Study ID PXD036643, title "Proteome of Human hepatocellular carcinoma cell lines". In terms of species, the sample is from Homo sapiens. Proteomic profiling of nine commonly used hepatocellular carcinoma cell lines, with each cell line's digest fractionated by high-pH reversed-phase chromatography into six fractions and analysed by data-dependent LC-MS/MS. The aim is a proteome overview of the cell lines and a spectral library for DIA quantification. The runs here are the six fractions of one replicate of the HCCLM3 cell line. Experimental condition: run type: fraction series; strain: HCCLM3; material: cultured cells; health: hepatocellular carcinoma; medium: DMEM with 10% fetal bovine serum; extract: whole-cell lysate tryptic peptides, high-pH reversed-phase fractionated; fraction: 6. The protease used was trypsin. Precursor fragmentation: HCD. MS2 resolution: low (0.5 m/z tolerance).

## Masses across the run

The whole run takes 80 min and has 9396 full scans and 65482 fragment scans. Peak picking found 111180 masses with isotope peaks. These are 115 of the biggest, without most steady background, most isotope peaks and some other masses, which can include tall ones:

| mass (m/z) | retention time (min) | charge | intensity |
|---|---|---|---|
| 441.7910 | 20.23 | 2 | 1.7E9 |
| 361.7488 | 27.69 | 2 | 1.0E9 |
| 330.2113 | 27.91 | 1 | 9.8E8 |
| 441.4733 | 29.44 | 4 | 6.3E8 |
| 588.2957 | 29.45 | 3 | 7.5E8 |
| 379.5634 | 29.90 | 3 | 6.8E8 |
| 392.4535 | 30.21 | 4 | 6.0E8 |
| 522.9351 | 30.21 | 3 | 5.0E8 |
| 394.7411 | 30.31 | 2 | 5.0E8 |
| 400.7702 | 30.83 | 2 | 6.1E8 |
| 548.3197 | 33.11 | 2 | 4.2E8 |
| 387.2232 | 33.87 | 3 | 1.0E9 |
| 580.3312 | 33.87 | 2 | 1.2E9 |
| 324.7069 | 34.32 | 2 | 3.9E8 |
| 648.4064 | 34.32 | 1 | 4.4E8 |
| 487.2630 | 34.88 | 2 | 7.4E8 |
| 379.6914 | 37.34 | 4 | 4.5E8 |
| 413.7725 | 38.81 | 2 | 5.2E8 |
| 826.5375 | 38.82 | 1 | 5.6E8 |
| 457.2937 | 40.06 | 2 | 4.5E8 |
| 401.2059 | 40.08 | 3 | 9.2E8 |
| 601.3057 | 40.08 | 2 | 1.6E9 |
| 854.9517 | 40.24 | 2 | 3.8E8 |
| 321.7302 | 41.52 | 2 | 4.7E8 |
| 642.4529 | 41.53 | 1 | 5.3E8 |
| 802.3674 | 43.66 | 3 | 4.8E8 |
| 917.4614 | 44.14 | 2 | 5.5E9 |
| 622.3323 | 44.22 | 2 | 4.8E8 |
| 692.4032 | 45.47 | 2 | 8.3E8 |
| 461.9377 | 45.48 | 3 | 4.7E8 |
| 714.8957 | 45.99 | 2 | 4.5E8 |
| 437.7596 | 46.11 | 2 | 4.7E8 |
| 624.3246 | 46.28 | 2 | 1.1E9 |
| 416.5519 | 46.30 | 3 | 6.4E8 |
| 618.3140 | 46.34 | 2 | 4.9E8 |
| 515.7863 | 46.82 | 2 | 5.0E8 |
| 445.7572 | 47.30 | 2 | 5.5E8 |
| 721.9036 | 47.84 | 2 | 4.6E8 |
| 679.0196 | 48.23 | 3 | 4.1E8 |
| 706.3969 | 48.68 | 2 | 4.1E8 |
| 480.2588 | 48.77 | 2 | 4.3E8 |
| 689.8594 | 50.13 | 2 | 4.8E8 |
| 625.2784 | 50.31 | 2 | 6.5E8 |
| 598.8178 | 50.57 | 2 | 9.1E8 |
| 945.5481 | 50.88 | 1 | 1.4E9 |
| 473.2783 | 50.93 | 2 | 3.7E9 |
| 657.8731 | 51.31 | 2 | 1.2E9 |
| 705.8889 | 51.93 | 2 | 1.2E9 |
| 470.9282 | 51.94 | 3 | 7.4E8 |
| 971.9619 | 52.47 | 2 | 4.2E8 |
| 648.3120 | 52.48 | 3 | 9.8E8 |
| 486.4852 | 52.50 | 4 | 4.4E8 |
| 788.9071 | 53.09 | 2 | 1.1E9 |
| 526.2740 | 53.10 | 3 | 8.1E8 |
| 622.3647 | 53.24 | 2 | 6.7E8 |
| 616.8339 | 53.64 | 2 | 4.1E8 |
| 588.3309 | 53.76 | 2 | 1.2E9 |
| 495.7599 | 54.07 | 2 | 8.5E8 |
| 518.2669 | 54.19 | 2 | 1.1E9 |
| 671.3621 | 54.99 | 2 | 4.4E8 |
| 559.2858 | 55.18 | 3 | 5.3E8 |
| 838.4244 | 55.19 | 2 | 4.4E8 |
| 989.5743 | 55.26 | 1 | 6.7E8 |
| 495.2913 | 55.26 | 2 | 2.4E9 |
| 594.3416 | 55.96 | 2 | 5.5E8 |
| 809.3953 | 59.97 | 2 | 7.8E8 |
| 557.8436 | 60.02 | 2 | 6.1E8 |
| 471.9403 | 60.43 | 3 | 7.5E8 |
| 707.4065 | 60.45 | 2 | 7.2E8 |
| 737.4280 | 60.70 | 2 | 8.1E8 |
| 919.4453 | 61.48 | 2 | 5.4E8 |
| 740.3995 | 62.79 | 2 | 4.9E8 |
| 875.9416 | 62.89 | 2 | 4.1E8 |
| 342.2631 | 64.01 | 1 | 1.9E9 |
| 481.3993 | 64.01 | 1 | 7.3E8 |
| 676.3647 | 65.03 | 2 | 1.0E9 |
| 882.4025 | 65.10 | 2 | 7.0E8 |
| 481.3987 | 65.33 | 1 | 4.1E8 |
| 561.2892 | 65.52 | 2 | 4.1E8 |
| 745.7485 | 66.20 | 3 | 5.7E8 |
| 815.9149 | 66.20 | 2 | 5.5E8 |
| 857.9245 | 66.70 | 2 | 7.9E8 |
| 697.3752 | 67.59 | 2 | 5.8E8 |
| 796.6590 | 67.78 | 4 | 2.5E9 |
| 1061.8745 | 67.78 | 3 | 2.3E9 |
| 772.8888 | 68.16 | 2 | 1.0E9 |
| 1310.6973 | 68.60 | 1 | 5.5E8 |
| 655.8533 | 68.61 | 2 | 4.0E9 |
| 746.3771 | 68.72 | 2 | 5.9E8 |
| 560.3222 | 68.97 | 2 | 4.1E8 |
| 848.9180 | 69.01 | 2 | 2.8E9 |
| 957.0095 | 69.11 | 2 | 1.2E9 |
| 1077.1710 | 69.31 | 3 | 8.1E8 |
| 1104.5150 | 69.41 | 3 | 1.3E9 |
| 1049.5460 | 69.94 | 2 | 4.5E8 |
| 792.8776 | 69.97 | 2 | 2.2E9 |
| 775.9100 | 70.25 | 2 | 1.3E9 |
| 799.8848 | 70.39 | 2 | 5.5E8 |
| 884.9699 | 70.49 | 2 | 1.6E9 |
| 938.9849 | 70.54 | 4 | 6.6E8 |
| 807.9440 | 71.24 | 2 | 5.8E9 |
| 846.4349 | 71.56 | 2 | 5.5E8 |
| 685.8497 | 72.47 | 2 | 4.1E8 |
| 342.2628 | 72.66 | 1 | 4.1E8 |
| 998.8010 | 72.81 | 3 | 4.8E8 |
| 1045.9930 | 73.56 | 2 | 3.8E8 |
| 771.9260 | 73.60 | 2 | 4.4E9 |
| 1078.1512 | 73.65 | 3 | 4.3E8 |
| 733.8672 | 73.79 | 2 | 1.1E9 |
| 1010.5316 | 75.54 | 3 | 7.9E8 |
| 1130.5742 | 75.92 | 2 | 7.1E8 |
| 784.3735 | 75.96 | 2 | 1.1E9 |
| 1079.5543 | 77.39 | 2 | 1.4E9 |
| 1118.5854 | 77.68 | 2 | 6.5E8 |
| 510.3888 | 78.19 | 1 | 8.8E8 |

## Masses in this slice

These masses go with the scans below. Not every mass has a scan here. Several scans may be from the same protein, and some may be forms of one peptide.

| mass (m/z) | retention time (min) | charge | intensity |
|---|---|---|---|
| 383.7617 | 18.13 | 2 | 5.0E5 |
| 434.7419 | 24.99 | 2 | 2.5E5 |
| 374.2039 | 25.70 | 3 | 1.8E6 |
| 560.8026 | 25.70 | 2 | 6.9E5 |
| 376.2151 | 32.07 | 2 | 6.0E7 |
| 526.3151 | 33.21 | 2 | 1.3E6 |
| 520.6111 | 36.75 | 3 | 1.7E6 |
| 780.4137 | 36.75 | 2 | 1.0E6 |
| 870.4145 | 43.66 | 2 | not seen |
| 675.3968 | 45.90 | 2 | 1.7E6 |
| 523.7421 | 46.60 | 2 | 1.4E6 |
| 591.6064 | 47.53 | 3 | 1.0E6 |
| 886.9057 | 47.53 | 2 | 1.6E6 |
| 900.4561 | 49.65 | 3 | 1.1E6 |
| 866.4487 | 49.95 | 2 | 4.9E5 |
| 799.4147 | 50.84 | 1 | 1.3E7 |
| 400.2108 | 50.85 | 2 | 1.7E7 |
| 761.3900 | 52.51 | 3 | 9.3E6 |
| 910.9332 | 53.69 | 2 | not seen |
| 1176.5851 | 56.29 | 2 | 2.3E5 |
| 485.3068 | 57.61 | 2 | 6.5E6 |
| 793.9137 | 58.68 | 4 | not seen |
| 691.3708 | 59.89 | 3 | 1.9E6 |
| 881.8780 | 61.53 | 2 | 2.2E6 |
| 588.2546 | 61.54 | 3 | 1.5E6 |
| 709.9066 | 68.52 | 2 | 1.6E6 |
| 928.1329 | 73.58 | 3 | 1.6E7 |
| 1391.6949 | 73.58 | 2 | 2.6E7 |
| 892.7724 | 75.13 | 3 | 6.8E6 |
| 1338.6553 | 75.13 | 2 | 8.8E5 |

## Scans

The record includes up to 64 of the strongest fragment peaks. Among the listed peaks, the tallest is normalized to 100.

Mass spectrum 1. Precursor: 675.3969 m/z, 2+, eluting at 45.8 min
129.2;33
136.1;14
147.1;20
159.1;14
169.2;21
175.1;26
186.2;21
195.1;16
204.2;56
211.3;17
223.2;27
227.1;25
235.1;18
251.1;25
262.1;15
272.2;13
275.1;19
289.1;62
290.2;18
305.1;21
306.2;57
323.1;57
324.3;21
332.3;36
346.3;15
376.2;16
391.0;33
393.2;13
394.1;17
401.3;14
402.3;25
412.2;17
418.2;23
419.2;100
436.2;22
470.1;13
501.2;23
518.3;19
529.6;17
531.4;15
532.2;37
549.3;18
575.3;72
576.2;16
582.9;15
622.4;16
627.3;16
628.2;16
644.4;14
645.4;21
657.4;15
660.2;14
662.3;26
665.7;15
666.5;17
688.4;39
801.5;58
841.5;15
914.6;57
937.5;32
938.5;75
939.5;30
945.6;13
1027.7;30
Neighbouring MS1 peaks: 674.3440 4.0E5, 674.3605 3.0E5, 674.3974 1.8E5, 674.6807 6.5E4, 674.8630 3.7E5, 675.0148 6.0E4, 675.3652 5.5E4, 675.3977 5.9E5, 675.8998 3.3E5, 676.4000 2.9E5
Candidate: ALRAHLLETTPK (secure)
Protein: a variant or close relative of Serine/threonine-protein kinase TAO1 (TAOK1, Q7L7X3)
Fragment assignments: 147.1 [y1], 575.3 [y5], 688.4 [y6], 801.5 [y7], 401.3 [y7++], 938.5 [y8], 412.2 [b4], 549.3 [b5], 662.3 [b6], 129.2 [y1-H2O], 227.1 [y2-NH3], 323.1 [b3-H2O], 531.4 [b5-H2O], 532.2 [b5-NH3], 644.4 [b6-H2O], 645.4 [b6-NH3], 666.5 [precursor-H2O++], 576.2 [y5 isotope], 939.5 [y8 isotope]

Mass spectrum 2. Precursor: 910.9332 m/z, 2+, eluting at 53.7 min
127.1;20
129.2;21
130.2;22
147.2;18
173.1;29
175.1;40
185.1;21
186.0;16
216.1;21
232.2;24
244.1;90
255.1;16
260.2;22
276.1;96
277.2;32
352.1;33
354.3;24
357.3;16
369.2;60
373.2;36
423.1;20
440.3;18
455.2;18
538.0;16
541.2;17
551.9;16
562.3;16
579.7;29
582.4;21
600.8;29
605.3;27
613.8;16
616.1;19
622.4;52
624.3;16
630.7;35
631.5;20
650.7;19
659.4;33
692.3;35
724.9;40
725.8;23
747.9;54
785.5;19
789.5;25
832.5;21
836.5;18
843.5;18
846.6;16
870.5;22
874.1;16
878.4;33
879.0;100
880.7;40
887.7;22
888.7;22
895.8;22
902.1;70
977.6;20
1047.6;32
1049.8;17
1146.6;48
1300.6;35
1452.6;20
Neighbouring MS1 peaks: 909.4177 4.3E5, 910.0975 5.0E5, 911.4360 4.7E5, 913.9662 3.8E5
Candidate: GWEMGPPGNWSPRPPR (secure)
Protein: Sequestosome-1 (SQSTM1, Q13501)
Fragment assignments: 175.1 [y1], 369.2 [y3], 622.4 [y5], 582.4 [y10++], 630.7 [y11++], 659.4 [y12++], 724.9 [y13++], 789.5 [y14++], 244.1 [b2], 373.2 [b3], 1452.6 [b13], 255.1 [y2-NH3], 605.3 [y5-NH3], 1146.6 [y10-NH3], 216.1 [a2], 902.1 [precursor-H2O++]

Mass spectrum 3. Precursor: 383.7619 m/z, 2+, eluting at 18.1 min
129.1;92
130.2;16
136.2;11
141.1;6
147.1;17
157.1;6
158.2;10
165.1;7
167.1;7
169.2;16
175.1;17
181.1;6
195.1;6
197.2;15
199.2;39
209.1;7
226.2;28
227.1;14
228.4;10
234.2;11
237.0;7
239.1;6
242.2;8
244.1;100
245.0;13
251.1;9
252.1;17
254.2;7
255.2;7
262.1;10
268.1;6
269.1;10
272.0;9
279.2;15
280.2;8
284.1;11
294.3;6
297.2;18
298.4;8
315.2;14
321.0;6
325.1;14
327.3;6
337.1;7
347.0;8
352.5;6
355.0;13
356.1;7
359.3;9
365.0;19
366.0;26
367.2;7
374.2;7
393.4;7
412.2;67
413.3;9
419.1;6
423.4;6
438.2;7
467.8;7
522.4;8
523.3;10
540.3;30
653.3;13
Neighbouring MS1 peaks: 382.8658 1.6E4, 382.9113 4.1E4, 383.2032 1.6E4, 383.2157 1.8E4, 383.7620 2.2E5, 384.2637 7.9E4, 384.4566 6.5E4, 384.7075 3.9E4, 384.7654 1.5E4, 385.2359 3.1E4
Candidate: KIIPAPK (probable)
Protein: Histone-lysine N-methyltransferase 2A (KMT2A, Q03164)
Fragment assignments: 147.1 [y1], 244.1 [y2], 315.2 [y3], 412.2 [y4], 242.2 [b2], 523.3 [b5], 129.1 [y1-H2O], 297.2 [y3-H2O], 337.1 [b3-H2O], 327.3 [a3], 413.3 [y4 isotope]

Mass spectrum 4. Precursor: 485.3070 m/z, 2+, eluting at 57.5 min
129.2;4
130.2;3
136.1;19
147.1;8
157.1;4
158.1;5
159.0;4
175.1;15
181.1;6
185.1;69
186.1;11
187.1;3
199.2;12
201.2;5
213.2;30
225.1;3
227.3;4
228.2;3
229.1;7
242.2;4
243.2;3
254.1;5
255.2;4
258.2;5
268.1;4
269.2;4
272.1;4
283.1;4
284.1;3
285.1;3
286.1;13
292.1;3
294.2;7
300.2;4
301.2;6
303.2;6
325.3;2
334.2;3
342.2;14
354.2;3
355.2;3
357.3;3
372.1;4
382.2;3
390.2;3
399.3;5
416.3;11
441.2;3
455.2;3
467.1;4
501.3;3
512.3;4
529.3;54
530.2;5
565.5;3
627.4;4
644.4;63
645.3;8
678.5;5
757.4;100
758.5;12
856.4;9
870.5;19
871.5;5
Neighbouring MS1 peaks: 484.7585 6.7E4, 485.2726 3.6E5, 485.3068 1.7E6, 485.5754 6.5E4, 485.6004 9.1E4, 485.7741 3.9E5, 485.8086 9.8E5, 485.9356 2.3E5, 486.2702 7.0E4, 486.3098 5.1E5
Candidate: VLIDLIQR (favoured); alternatively VLLDILQR (outside chance)
The sequence fits with Ile and with Leu.
Protein: Serine/threonine-protein kinase TAO1 (TAOK1, Q7L7X3) (or a close relative)
Fragment assignments under the best match: 175.1 [y1], 303.2 [y2], 416.3 [y3], 529.3 [y4], 644.4 [y5], 757.4 [y6], 870.5 [y7], 213.2 [b2], 441.2 [b4], 157.1 [y1-H2O], 158.1 [y1-NH3], 286.1 [y2-NH3], 399.3 [y3-NH3], 512.3 [y4-NH3], 627.4 [y5-NH3], 185.1 [a2], 530.2 [y4 isotope], 645.3 [y5 isotope], 758.5 [y6 isotope], 871.5 [y7 isotope]

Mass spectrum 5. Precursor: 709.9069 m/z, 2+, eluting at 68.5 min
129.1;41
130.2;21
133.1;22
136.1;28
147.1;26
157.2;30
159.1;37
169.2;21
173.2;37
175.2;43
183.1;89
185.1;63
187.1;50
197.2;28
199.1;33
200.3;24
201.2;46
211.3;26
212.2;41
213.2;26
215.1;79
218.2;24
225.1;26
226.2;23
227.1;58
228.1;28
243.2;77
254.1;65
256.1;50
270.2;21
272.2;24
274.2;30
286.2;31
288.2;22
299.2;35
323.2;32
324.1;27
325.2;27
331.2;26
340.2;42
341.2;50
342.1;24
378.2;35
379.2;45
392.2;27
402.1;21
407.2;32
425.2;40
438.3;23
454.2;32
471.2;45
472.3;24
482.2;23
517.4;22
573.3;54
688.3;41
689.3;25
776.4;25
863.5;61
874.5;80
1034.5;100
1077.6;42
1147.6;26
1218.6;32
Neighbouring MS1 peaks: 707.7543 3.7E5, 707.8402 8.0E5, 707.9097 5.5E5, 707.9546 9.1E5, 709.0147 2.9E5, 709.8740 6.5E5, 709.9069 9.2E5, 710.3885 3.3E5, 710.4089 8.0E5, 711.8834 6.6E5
Candidate: ELVTLSSLSSAIAK (secure)
Protein: Fanconi anemia group B protein (FANCB, Q8NB91)
Fragment assignments: 147.1 [y1], 218.2 [y2], 331.2 [y3], 402.1 [y4], 776.4 [y8], 863.5 [y9], 1077.6 [y11], 243.2 [b2], 129.1 [y1-H2O], 225.1 [b2-H2O], 425.2 [b4-H2O], 215.1 [a2]

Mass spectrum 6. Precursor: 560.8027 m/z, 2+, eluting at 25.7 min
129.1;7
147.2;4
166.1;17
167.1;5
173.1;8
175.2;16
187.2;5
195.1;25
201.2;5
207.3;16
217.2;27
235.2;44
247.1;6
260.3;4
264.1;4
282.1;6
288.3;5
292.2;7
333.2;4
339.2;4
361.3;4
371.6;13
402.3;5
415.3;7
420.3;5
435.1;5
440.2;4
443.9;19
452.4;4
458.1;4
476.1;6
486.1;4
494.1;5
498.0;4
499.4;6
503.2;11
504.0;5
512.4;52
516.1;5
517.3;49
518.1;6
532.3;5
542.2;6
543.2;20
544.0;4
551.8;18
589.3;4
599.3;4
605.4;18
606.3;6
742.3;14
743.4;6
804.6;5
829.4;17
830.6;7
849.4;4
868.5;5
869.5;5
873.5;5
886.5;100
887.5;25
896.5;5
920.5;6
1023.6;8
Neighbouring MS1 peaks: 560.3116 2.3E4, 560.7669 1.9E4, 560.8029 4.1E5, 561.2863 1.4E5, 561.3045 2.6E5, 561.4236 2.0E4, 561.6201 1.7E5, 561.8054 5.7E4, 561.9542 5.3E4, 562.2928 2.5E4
Candidate: PHGSHGLFLR (probable); alternatively FSGIALEDLR (outside chance)
Another sequence also explains some of the peaks.
Fragment assignments under the best match: 175.2 [y1], 288.3 [y2], 605.4 [y5], 742.3 [y6], 829.4 [y7], 415.3 [y7++], 886.5 [y8], 443.9 [y8++], 1023.6 [y9], 512.4 [y9++], 235.2 [b2], 292.2 [b3], 868.5 [y8-H2O], 869.5 [y8-NH3], 217.2 [b2-H2O], 361.3 [b4-H2O], 207.3 [a2], 264.1 [a3], 551.8 [precursor-H2O++], 606.3 [y5 isotope], 743.4 [y6 isotope], 830.6 [y7 isotope], 887.5 [y8 isotope]

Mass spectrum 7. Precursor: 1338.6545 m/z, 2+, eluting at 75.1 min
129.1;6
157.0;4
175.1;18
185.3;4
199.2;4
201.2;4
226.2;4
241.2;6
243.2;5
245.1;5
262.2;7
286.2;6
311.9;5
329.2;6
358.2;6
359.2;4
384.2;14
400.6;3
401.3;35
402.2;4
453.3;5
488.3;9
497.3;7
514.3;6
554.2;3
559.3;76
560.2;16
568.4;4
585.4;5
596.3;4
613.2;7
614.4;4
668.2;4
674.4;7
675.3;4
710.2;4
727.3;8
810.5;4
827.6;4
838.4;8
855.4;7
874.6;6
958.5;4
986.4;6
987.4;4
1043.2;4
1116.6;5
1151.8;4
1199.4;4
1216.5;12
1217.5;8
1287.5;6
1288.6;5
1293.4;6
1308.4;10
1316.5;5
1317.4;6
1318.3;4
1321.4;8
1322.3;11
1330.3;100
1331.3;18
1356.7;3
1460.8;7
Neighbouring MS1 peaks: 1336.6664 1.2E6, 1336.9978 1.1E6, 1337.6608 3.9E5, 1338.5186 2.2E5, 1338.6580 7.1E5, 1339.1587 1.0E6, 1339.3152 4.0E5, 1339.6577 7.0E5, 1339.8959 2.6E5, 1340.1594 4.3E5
Candidate: REDIVNQMTEAC[Carbamidomethyl]LNQSLDALLSR (secure)
Protein: Receptor-interacting serine/threonine-protein kinase 2 (RIPK2, O43353)
Fragment assignments: 175.1 [y1], 262.2 [y2], 488.3 [y4], 559.3 [y5], 674.4 [y6], 874.6 [y8], 1116.6 [y10], 1460.8 [y13], 286.2 [b2], 401.3 [b3], 514.3 [b4], 613.2 [b5], 727.3 [b6], 855.4 [b7], 986.4 [b8], 1216.5 [b10], 1287.5 [b11], 157.0 [y1-H2O], 245.1 [y2-NH3], 358.2 [y3-NH3], 384.2 [b3-NH3], 497.3 [b4-NH3], 596.3 [b5-NH3], 838.4 [b7-NH3], 1199.4 [b10-NH3], 129.1 [a1], 585.4 [a5], 958.5 [a8], 402.2 [b3 isotope], 560.2 [y5 isotope], 614.4 [b5 isotope], 987.4 [b8 isotope], 1217.5 [b10 isotope], 1288.6 [b11 isotope]

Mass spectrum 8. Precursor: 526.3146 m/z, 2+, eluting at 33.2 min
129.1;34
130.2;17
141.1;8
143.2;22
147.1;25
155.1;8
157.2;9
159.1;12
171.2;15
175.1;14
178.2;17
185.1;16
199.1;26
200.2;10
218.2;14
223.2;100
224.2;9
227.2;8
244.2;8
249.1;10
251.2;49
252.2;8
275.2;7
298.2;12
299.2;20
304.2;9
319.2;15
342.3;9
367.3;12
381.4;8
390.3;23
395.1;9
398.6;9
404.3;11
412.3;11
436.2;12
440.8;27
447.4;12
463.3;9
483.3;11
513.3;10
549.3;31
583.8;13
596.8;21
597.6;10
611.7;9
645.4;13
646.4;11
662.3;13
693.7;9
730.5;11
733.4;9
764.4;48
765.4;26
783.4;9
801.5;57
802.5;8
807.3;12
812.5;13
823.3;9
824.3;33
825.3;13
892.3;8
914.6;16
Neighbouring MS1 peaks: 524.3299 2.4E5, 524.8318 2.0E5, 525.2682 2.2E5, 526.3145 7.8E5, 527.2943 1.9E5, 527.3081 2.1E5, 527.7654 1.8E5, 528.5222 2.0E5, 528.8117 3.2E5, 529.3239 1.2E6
Candidate: HIANLLATAK (secure)
Protein: NAD-capped RNA hydrolase NUDT12 (NUDT12, Q9BQG2)
Fragment assignments: 147.1 [y1], 218.2 [y2], 319.2 [y3], 390.3 [y4], 730.5 [y7], 801.5 [y8], 914.6 [y9], 251.2 [b2], 436.2 [b4], 549.3 [b5], 275.2 [b5++], 733.4 [b7], 129.1 [y1-H2O], 783.4 [y8-H2O], 304.2 [b3-H2O], 645.4 [b6-NH3], 223.2 [a2], 802.5 [y8 isotope]

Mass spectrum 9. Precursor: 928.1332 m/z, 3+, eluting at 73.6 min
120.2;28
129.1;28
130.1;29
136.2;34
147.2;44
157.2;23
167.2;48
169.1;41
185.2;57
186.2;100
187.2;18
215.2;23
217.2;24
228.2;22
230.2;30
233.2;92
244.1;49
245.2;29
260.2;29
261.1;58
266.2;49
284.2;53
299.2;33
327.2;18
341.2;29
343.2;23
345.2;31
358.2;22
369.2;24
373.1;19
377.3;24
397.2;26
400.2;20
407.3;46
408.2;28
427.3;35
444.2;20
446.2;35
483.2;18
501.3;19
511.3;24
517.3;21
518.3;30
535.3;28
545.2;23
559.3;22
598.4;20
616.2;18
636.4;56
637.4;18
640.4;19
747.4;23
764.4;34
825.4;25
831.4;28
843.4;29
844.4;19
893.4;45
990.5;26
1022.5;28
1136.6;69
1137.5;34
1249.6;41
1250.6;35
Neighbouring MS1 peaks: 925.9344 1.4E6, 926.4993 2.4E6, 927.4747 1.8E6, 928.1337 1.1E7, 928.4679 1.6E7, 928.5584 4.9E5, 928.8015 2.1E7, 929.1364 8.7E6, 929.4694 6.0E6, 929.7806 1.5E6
Candidate: GQLTTDQVFPYPSVLNEEQTQFLK (secure)
Protein: Very long-chain specific acyl-CoA dehydrogenase, mitochondrial (ACADVL, P49748)
Fragment assignments: 147.2 [y1], 260.2 [y2], 407.3 [y3], 535.3 [y4], 636.4 [y5], 764.4 [y6], 893.4 [y7], 1022.5 [y8], 1136.6 [y9], 1249.6 [y10], 186.2 [b2], 299.2 [b3], 400.2 [b4], 501.3 [b5], 616.2 [b6], 843.4 [b8], 990.5 [b9], 129.1 [y1-H2O], 517.3 [y4-H2O], 518.3 [y4-NH3], 747.4 [y6-NH3], 169.1 [b2-NH3], 483.2 [b5-H2O], 598.4 [b6-H2O], 825.4 [b8-H2O], 120.2 [immonium F], 136.2 [immonium Y], 637.4 [y5 isotope], 844.4 [b8 isotope], 1137.5 [y9 isotope]

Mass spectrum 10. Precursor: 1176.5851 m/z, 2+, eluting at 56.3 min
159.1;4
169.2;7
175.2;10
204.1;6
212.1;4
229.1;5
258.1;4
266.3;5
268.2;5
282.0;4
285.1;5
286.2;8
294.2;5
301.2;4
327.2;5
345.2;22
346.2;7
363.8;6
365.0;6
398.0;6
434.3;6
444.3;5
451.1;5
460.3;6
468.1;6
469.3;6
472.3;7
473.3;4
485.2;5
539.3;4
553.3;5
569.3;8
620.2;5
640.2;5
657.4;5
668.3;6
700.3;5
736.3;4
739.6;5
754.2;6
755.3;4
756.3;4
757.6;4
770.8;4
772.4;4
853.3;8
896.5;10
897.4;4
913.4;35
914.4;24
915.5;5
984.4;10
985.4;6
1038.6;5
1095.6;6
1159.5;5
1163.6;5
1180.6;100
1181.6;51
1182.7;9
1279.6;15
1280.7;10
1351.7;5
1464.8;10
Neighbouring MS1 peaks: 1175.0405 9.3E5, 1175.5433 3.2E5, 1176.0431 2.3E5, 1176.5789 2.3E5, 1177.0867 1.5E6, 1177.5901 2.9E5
Candidate: VWNNSSTVNAVPVAPPVC[Carbamidomethyl]DVAR (probable)
Protein: Molybdenum cofactor sulfurase (MOCOS, Q96EN8)
Fragment assignments: 175.2 [y1], 345.2 [y3], 460.3 [y4], 620.2 [y5], 913.4 [y8], 1180.6 [y11], 1279.6 [y12], 1464.8 [y14], 286.2 [b2], 229.1 [y2-NH3], 327.2 [y3-H2O], 896.5 [y8-NH3], 1163.6 [y11-NH3], 268.2 [b2-H2O], 772.4 [b7-NH3], 1351.7 [b13-NH3], 258.1 [a2], 984.4 [y9 or b9-H2O], 159.1 [immonium W], 897.4 [y8-NH3 isotope], 914.4 [y8 isotope], 1181.6 [y11 isotope], 1280.7 [y12 isotope]

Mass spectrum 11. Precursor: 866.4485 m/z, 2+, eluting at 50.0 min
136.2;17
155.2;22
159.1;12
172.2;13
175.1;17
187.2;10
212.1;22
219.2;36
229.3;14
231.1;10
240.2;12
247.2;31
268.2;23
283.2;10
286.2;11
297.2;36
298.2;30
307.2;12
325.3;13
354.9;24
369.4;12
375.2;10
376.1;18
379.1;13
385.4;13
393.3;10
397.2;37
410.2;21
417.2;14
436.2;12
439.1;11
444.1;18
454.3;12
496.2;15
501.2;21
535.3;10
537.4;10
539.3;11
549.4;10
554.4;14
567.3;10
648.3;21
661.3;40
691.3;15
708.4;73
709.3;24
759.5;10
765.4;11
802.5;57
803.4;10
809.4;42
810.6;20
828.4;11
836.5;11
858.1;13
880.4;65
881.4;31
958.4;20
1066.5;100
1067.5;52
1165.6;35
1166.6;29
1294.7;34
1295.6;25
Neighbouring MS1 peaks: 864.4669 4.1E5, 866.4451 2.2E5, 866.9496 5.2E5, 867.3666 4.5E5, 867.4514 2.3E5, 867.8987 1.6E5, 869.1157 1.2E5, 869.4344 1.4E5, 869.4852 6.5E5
Candidate: LGPGLEVWATPGHGGQR (secure)
Protein: Metallo-beta-lactamase domain-containing protein 1 (MBLAC1, A4D2B0)
Fragment assignments: 175.1 [y1], 417.2 [y4], 554.4 [y5], 708.4 [y7], 809.4 [y8], 880.4 [y9], 1066.5 [y10], 1165.6 [y11], 1294.7 [y12], 268.2 [b3], 325.3 [b4], 567.3 [b6], 286.2 [y2-NH3], 537.4 [y5-NH3], 691.3 [y7-NH3], 307.2 [b4-H2O], 240.2 [a3], 297.2 [a4], 410.2 [a5], 539.3 [a6], 159.1 [immonium W], 709.3 [y7 isotope], 810.6 [y8 isotope], 881.4 [y9 isotope], 1067.5 [y10 isotope], 1166.6 [y11 isotope], 1295.6 [y12 isotope]

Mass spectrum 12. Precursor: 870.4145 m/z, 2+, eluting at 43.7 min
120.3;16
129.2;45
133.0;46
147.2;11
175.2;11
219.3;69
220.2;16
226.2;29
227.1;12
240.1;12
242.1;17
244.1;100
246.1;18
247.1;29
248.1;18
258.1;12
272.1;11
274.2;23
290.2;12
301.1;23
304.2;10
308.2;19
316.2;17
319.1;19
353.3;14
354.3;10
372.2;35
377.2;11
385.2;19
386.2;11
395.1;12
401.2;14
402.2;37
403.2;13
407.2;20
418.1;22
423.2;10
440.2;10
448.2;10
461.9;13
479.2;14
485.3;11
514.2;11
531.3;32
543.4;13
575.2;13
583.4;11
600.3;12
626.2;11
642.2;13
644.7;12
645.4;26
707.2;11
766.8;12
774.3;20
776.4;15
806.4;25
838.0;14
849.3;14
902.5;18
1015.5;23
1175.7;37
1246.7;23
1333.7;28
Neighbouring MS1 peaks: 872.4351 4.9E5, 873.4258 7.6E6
Candidate: VFC[Carbamidomethyl]SAC[Carbamidomethyl]LQEC[Carbamidomethyl]LKPK (secure)
Protein: E3 ubiquitin-protein ligase RNF114 (RNF114, Q9Y508)
Fragment assignments: 147.2 [y1], 244.1 [y2], 372.2 [y3], 485.3 [y4], 645.4 [y5], 774.3 [y6], 902.5 [y7], 1015.5 [y8], 1175.7 [y9], 1246.7 [y10], 1333.7 [y11], 247.1 [b2], 407.2 [b3], 129.2 [y1-H2O], 226.2 [y2-H2O], 707.2 [b6-H2O], 219.3 [a2]

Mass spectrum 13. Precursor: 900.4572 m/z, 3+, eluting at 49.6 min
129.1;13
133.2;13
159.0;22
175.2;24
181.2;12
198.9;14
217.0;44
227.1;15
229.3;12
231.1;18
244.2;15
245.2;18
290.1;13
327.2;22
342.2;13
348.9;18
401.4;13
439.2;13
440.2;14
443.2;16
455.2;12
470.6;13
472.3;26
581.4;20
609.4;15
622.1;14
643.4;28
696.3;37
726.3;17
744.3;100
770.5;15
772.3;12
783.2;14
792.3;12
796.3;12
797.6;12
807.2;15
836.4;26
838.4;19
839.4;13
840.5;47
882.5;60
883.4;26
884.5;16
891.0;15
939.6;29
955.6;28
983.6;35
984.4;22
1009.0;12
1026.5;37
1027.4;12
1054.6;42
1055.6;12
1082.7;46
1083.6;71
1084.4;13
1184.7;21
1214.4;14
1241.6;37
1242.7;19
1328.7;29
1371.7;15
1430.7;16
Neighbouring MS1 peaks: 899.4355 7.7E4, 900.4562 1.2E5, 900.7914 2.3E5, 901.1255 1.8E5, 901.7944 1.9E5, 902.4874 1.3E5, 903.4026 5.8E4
Candidate: MLELRPGSVVC[Carbamidomethyl]ESGTGSGSVSHAIIR (secure)
Protein: tRNA (adenine(58)-N(1))-methyltransferase catalytic subunit TRMT61A (TRMT61A, Q96FX7)
Fragment assignments: 175.2 [y1], 401.4 [y3], 472.3 [y4], 609.4 [y5], 696.3 [y6], 348.9 [y6++], 882.5 [y8], 939.6 [y9], 470.6 [y9++], 1026.5 [y10], 1083.6 [y11], 1184.7 [y12], 1241.6 [y13], 1328.7 [y14], 245.2 [b2], 643.4 [b5], 983.6 [b9], 1082.7 [b10], 1371.7 [b12], 227.1 [b2-H2O], 217.0 [a2], 1054.6 [a10], 883.4 [y8 isotope], 984.4 [b9 isotope], 1027.4 [y10 isotope], 1084.4 [y11 isotope]

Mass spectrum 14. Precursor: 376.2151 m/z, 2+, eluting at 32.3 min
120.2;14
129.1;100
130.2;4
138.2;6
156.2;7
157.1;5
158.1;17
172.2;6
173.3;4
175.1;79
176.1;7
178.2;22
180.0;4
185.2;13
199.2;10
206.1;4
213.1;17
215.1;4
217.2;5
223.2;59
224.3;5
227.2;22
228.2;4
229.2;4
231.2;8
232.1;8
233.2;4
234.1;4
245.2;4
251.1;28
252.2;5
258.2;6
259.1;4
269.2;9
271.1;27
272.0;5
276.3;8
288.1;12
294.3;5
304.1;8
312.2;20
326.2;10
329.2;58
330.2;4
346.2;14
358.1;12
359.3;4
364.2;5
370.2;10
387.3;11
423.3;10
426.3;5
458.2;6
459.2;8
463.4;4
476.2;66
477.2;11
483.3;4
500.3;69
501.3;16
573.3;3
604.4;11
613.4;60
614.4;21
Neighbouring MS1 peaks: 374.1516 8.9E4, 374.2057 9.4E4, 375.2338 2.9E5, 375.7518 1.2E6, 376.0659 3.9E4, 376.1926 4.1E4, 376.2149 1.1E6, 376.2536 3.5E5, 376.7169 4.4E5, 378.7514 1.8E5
Candidate: not identified

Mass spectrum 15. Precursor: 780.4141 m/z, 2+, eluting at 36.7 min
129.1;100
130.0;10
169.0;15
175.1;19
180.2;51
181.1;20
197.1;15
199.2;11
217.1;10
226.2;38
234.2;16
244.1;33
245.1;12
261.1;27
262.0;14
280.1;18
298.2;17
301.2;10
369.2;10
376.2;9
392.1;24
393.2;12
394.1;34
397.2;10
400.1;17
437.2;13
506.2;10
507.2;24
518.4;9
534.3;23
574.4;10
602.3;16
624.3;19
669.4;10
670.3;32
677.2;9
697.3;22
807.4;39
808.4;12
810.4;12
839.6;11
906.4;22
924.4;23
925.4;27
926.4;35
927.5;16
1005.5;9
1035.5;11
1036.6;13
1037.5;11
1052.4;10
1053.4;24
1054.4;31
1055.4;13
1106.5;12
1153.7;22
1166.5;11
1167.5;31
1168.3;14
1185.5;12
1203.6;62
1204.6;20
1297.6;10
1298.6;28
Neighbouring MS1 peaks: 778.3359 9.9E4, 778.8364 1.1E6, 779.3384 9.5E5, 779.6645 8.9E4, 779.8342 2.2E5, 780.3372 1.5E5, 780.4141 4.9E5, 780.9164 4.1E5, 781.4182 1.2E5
Candidate: LDKPTVVHYLC[Carbamidomethyl]SK (secure)
Protein: Lysosomal phospholipase A and acyltransferase (PLA2G15, Q8NCC3)
Fragment assignments: 234.2 [y2], 394.1 [y3], 507.2 [y4], 670.3 [y5], 807.4 [y6], 906.4 [y7], 1005.5 [y8], 1106.5 [y9], 1203.6 [y10], 602.3 [y10++], 1053.4 [b9], 1166.5 [b10], 129.1 [y1-H2O], 217.1 [y2-NH3], 1185.5 [y10-H2O], 437.2 [b4-NH3], 1035.5 [b9-H2O], 808.4 [y6 isotope], 1204.6 [y10 isotope]

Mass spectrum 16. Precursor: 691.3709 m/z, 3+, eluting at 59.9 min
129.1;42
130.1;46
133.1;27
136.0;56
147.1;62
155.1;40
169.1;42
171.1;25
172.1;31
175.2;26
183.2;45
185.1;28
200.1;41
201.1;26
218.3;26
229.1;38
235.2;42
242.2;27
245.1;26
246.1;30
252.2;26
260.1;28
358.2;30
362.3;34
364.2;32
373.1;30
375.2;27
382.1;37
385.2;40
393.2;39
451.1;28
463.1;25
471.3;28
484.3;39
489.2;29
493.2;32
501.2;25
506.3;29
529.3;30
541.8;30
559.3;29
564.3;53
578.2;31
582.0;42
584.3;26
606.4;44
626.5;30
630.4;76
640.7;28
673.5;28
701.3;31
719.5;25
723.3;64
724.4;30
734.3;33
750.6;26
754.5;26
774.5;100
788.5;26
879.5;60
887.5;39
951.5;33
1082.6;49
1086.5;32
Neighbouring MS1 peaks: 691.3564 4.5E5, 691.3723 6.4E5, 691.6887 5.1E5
Candidate: EIIHLLC[Carbamidomethyl]IEPMPHSAIAK (secure)
Protein: E3 ubiquitin-protein ligase UBR1 (UBR1, Q8IWV7)
Fragment assignments: 147.1 [y1], 218.3 [y2], 489.2 [y5], 245.1 [y5++], 626.5 [y6], 723.3 [y7], 951.5 [y9], 734.3 [y13++], 493.2 [b4], 606.4 [b5], 719.5 [b6], 879.5 [b7], 129.1 [y1-H2O], 200.1 [y2-H2O], 471.3 [y5-H2O], 724.4 [y7 isotope]

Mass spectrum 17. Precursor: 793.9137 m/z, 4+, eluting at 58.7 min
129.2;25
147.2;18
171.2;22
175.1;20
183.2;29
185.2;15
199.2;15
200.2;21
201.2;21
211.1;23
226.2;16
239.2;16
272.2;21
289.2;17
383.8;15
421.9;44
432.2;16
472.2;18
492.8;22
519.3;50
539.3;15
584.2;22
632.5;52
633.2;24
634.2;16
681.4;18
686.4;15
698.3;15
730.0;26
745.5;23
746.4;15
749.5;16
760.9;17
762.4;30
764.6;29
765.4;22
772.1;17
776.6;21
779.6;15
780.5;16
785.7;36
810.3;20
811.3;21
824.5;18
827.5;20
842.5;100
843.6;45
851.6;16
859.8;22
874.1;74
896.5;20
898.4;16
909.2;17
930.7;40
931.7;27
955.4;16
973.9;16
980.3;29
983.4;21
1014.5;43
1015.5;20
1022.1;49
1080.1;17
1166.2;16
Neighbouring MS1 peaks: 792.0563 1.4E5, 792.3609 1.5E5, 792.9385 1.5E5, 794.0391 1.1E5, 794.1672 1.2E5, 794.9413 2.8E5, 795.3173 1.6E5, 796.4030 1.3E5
Candidate: GC[Carbamidomethyl]RPLPSAGSPTPTTHEIVTVGDPLLSSGLR (secure)
Protein: Histone-lysine N-methyltransferase 2A (KMT2A, Q03164)
Fragment assignments: 175.1 [y1], 432.2 [y4], 519.3 [y5], 745.5 [y7], 842.5 [y8], 421.9 [y8++], 1014.5 [y10], 584.2 [b5], 681.4 [b6], 896.5 [b9], 983.4 [b10], 874.1 [b17++], 930.7 [b18++], 1080.1 [b21++], 1166.2 [b23++], 955.4 [a10], 632.5 [y6 or y18+++], 843.6 [y8 isotope], 1015.5 [y10 isotope]

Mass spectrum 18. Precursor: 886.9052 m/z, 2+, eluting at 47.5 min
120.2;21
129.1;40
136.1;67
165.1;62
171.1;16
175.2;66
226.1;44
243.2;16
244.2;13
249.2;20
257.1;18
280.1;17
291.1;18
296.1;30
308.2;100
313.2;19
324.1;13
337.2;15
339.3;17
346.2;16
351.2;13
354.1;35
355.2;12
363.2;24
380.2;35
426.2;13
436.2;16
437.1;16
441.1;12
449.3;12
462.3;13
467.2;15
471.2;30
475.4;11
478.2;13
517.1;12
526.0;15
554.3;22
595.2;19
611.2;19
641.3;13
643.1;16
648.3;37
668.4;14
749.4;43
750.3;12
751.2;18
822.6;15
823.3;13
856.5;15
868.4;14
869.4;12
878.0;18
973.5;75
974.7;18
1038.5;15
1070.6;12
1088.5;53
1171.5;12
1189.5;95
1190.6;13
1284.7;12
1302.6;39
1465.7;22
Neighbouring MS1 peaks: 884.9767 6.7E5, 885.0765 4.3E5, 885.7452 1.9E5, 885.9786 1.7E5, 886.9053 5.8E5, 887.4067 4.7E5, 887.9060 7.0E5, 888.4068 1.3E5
Candidate: FC[Carbamidomethyl]YLTDSHTSVVGMR (secure)
Protein: Molybdenum cofactor sulfurase (MOCOS, Q96EN8)
Fragment assignments: 175.2 [y1], 363.2 [y3], 462.3 [y4], 648.3 [y6], 749.4 [y7], 973.5 [y9], 1088.5 [y10], 1189.5 [y11], 595.2 [y11++], 1302.6 [y12], 1465.7 [y13], 308.2 [b2], 471.2 [b3], 346.2 [y3-NH3], 868.4 [y8-H2O], 1284.7 [y12-H2O], 291.1 [b2-NH3], 280.1 [a2], 878.0 [precursor-H2O++], 136.1 [immonium Y], 750.3 [y7 isotope], 974.7 [y9 isotope], 1190.6 [y11 isotope]

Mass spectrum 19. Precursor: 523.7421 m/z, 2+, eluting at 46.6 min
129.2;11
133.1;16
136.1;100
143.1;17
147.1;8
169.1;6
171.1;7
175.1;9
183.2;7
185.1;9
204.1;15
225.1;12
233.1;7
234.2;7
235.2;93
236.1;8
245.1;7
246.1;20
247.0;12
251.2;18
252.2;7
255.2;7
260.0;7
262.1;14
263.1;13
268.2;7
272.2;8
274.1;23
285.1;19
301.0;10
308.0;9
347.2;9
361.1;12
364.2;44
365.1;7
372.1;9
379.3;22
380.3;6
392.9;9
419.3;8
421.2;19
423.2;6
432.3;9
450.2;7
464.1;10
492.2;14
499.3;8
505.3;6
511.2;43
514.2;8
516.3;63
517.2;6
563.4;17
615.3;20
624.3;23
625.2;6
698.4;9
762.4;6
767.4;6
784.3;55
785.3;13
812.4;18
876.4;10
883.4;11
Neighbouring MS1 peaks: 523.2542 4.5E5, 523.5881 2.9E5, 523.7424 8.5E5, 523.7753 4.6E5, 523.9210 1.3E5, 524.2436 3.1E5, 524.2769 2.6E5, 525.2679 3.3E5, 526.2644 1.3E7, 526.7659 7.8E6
Candidate: YVC[Carbamidomethyl]LFC[Carbamidomethyl]GK (secure)
Protein: Ubiquitin carboxyl-terminal hydrolase 34 (USP34, Q70CQ2)
Fragment assignments: 147.1 [y1], 204.1 [y2], 364.2 [y3], 511.2 [y4], 624.3 [y5], 784.3 [y6], 883.4 [y7], 263.1 [b2], 423.2 [b3], 767.4 [y6-NH3], 245.1 [b2-H2O], 235.2 [a2], 365.1 [y3 isotope], 625.2 [y5 isotope], 785.3 [y6 isotope]

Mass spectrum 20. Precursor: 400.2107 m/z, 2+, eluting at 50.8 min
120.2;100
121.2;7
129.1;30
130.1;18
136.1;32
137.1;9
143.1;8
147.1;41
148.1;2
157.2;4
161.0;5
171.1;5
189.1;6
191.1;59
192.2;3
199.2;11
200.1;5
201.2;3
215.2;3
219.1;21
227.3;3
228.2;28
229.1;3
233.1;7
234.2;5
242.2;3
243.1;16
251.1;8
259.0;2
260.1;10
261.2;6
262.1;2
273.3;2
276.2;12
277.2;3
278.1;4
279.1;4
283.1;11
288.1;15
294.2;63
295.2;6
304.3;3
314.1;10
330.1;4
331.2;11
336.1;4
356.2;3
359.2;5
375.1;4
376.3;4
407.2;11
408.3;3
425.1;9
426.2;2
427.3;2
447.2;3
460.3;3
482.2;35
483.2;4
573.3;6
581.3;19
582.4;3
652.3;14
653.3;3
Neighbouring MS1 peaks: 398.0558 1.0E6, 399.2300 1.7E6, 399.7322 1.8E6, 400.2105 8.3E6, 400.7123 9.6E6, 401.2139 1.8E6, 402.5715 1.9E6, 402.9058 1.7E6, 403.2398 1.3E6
Candidate: FAVGMFK (secure)
Protein: Very long-chain specific acyl-CoA dehydrogenase, mitochondrial (ACADVL, P49748)
Fragment assignments: 147.1 [y1], 294.2 [y2], 425.1 [y3], 482.2 [y4], 581.3 [y5], 652.3 [y6], 219.1 [b2], 375.1 [b4], 129.1 [y1-H2O], 276.2 [y2-H2O], 407.2 [y3-H2O], 191.1 [a2], 408.3 [y3-H2O isotope], 426.2 [y3 isotope], 483.2 [y4 isotope], 582.4 [y5 isotope]

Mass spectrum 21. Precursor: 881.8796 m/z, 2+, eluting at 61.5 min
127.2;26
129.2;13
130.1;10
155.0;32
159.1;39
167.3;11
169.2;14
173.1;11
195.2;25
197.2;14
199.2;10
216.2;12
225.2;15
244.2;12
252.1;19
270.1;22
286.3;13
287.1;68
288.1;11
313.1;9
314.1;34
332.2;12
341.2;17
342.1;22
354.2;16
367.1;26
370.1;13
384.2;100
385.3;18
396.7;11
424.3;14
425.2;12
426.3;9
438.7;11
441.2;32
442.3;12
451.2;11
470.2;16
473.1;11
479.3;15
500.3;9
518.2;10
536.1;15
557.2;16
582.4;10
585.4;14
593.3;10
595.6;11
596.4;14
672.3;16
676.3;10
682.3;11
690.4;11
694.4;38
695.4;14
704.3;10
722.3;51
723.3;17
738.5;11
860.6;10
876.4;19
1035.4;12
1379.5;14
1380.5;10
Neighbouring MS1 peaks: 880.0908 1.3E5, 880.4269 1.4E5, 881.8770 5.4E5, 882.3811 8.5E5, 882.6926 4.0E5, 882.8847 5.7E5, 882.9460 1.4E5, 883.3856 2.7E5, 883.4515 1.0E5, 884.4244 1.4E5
Candidate: HGHFGWPGWEMGPPGN (secure)
Protein: Sequestosome-1 (SQSTM1, Q13501)
Fragment assignments: 287.1 [y3], 384.2 [y4], 441.2 [y5], 195.2 [b2], 332.2 [b3], 479.3 [b4], 536.1 [b5], 722.3 [b6], 876.4 [b8], 438.7 [b8++], 1379.5 [b12], 173.1 [y2-NH3], 270.1 [y3-NH3], 367.1 [y4-NH3], 314.1 [b3-H2O], 518.2 [b5-H2O], 704.3 [b6-H2O], 451.2 [a4], 694.4 [a6], 159.1 [immonium W], 385.3 [y4 isotope], 442.3 [y5 isotope], 723.3 [b6 isotope], 1380.5 [b12 isotope]

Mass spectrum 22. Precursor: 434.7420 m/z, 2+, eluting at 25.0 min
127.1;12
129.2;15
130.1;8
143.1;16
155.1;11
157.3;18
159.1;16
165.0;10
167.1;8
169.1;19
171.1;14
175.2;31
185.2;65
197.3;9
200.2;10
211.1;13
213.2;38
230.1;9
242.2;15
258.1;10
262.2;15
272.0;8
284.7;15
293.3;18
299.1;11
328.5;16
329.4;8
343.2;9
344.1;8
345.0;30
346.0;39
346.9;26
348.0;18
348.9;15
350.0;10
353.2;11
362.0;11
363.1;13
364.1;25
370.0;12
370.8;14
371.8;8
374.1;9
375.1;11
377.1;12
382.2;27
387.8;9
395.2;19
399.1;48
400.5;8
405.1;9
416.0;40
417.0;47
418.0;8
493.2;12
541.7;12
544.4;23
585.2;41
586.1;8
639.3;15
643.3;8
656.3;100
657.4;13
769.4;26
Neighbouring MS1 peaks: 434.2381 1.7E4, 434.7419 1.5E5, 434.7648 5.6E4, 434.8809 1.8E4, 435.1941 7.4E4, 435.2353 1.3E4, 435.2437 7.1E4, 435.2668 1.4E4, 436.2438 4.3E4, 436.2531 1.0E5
Candidate: VLAWHSR (secure)
Protein: NAD-capped RNA hydrolase NUDT12 (NUDT12, Q9BQG2)
Fragment assignments: 175.2 [y1], 262.2 [y2], 399.1 [y3], 585.2 [y4], 293.3 [y4++], 656.3 [y5], 769.4 [y6], 213.2 [b2], 382.2 [y3-NH3], 639.3 [y5-NH3], 185.2 [a2], 159.1 [immonium W], 586.1 [y4 isotope], 657.4 [y5 isotope]

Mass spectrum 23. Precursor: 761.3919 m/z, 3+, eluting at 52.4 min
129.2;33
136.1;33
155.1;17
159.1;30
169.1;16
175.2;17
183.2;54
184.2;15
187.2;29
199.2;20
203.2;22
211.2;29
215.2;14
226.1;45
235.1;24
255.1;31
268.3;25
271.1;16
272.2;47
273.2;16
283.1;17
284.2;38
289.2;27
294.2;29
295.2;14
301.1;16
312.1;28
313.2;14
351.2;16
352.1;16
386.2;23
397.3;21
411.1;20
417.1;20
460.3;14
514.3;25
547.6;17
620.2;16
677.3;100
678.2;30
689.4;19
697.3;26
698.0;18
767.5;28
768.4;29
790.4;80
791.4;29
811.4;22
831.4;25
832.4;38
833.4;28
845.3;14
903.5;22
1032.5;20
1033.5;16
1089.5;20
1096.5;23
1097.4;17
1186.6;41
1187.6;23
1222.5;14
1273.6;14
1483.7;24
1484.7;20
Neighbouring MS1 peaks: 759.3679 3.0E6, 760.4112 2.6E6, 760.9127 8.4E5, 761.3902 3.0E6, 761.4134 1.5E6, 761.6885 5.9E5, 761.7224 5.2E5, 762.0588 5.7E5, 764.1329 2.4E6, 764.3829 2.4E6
Candidate: VSVPQC[Carbamidomethyl]KPLSPGEILGC[Carbamidomethyl]TSPR (secure)
Protein: 2-(3-amino-3-carboxypropyl)histidine synthase subunit 1 (DPH1, Q9BZG8)
Fragment assignments: 175.2 [y1], 272.2 [y2], 460.3 [y4], 620.2 [y5], 677.3 [y6], 790.4 [y7], 903.5 [y8], 1032.5 [y9], 1089.5 [y10], 1186.6 [y11], 1273.6 [y12], 1483.7 [y14], 187.2 [b2], 1096.5 [b10], 832.4 [b16++], 255.1 [y2-NH3], 169.1 [b2-H2O], 268.3 [b3-H2O], 159.1 [a2], 678.2 [y6 isotope], 791.4 [y7 isotope], 1033.5 [y9 isotope], 1097.4 [b10 isotope], 1187.6 [y11 isotope], 1484.7 [y14 isotope]

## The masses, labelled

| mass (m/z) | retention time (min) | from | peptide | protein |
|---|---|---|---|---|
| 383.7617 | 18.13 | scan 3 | KIIPAPK | KMT2A |
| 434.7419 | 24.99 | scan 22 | VLAWHSR | NUDT12 |
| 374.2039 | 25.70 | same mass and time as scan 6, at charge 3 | PHGSHGLFLR | - |
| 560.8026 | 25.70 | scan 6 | PHGSHGLFLR | - |
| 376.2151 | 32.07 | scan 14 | unknown | - |
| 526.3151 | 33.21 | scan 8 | HIANLLATAK | NUDT12 |
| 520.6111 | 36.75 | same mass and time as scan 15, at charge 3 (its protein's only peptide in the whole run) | LDKPTVVHYLC[Carbamidomethyl]SK | PLA2G15 (rests on one peptide) |
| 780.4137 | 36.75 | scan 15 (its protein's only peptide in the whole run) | LDKPTVVHYLC[Carbamidomethyl]SK | PLA2G15 (rests on one peptide) |
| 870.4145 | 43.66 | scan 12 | VFC[Carbamidomethyl]SAC[Carbamidomethyl]LQEC[Carbamidomethyl]LKPK | RNF114 |
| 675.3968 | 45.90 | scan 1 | ALRAHLLETTPK | a variant or close relative of TAOK1 |
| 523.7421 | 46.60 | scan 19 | YVC[Carbamidomethyl]LFC[Carbamidomethyl]GK | USP34 |
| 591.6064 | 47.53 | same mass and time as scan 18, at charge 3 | FC[Carbamidomethyl]YLTDSHTSVVGMR | MOCOS |
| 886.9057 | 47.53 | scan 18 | FC[Carbamidomethyl]YLTDSHTSVVGMR | MOCOS |
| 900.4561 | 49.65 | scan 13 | MLELRPGSVVC[Carbamidomethyl]ESGTGSGSVSHAIIR | TRMT61A |
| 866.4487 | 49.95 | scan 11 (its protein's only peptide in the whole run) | LGPGLEVWATPGHGGQR | MBLAC1 (rests on one peptide) |
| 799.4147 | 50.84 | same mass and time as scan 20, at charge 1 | FAVGMFK | ACADVL |
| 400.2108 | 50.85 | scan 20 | FAVGMFK | ACADVL |
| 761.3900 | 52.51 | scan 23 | VSVPQC[Carbamidomethyl]KPLSPGEILGC[Carbamidomethyl]TSPR | DPH1 |
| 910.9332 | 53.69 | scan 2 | GWEMGPPGNWSPRPPR | SQSTM1 |
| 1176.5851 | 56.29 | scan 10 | VWNNSSTVNAVPVAPPVC[Carbamidomethyl]DVAR | MOCOS |
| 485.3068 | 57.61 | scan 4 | VLIDLIQR (I or L uncertain) | TAOK1 (or a close relative) |
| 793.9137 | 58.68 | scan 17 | GC[Carbamidomethyl]RPLPSAGSPTPTTHEIVTVGDPLLSSGLR | KMT2A |
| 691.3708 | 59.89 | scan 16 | EIIHLLC[Carbamidomethyl]IEPMPHSAIAK | UBR1 |
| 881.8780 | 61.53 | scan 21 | HGHFGWPGWEMGPPGN | SQSTM1 |
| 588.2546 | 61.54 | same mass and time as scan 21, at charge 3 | HGHFGWPGWEMGPPGN | SQSTM1 |
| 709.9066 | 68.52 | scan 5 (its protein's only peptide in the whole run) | ELVTLSSLSSAIAK | FANCB (rests on one peptide) |
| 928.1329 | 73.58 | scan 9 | GQLTTDQVFPYPSVLNEEQTQFLK | ACADVL |
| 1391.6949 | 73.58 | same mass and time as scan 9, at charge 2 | GQLTTDQVFPYPSVLNEEQTQFLK | ACADVL |
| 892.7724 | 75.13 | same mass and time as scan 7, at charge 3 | REDIVNQMTEAC[Carbamidomethyl]LNQSLDALLSR | RIPK2 |
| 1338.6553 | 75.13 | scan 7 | REDIVNQMTEAC[Carbamidomethyl]LNQSLDALLSR | RIPK2 |

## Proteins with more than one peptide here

- Scans 1 and 4: 2 peptides of Serine/threonine-protein kinase TAO1 (TAOK1, Q7L7X3) or of its close relatives.
- Scans 2 and 21: 2 peptides of Sequestosome-1 (SQSTM1, Q13501). These scans cover residues 190-212 of its 440 residues.
- Scans 3 and 17: 2 peptides of Histone-lysine N-methyltransferase 2A (KMT2A, Q03164). These scans cover residues 1822-1828 and 2158-2188 of its 3969 residues.
- Scans 8 and 22: 2 peptides of NAD-capped RNA hydrolase NUDT12 (NUDT12, Q9BQG2). These scans cover residues 93-102 and 274-280 of its 462 residues.
- Scans 9 and 20: 2 peptides of Very long-chain specific acyl-CoA dehydrogenase, mitochondrial (ACADVL, P49748). These scans cover residues 73-103 of its 655 residues.
- Scans 10 and 18: 2 peptides of Molybdenum cofactor sulfurase (MOCOS, Q96EN8). These scans cover residues 145-159 and 541-562 of its 888 residues.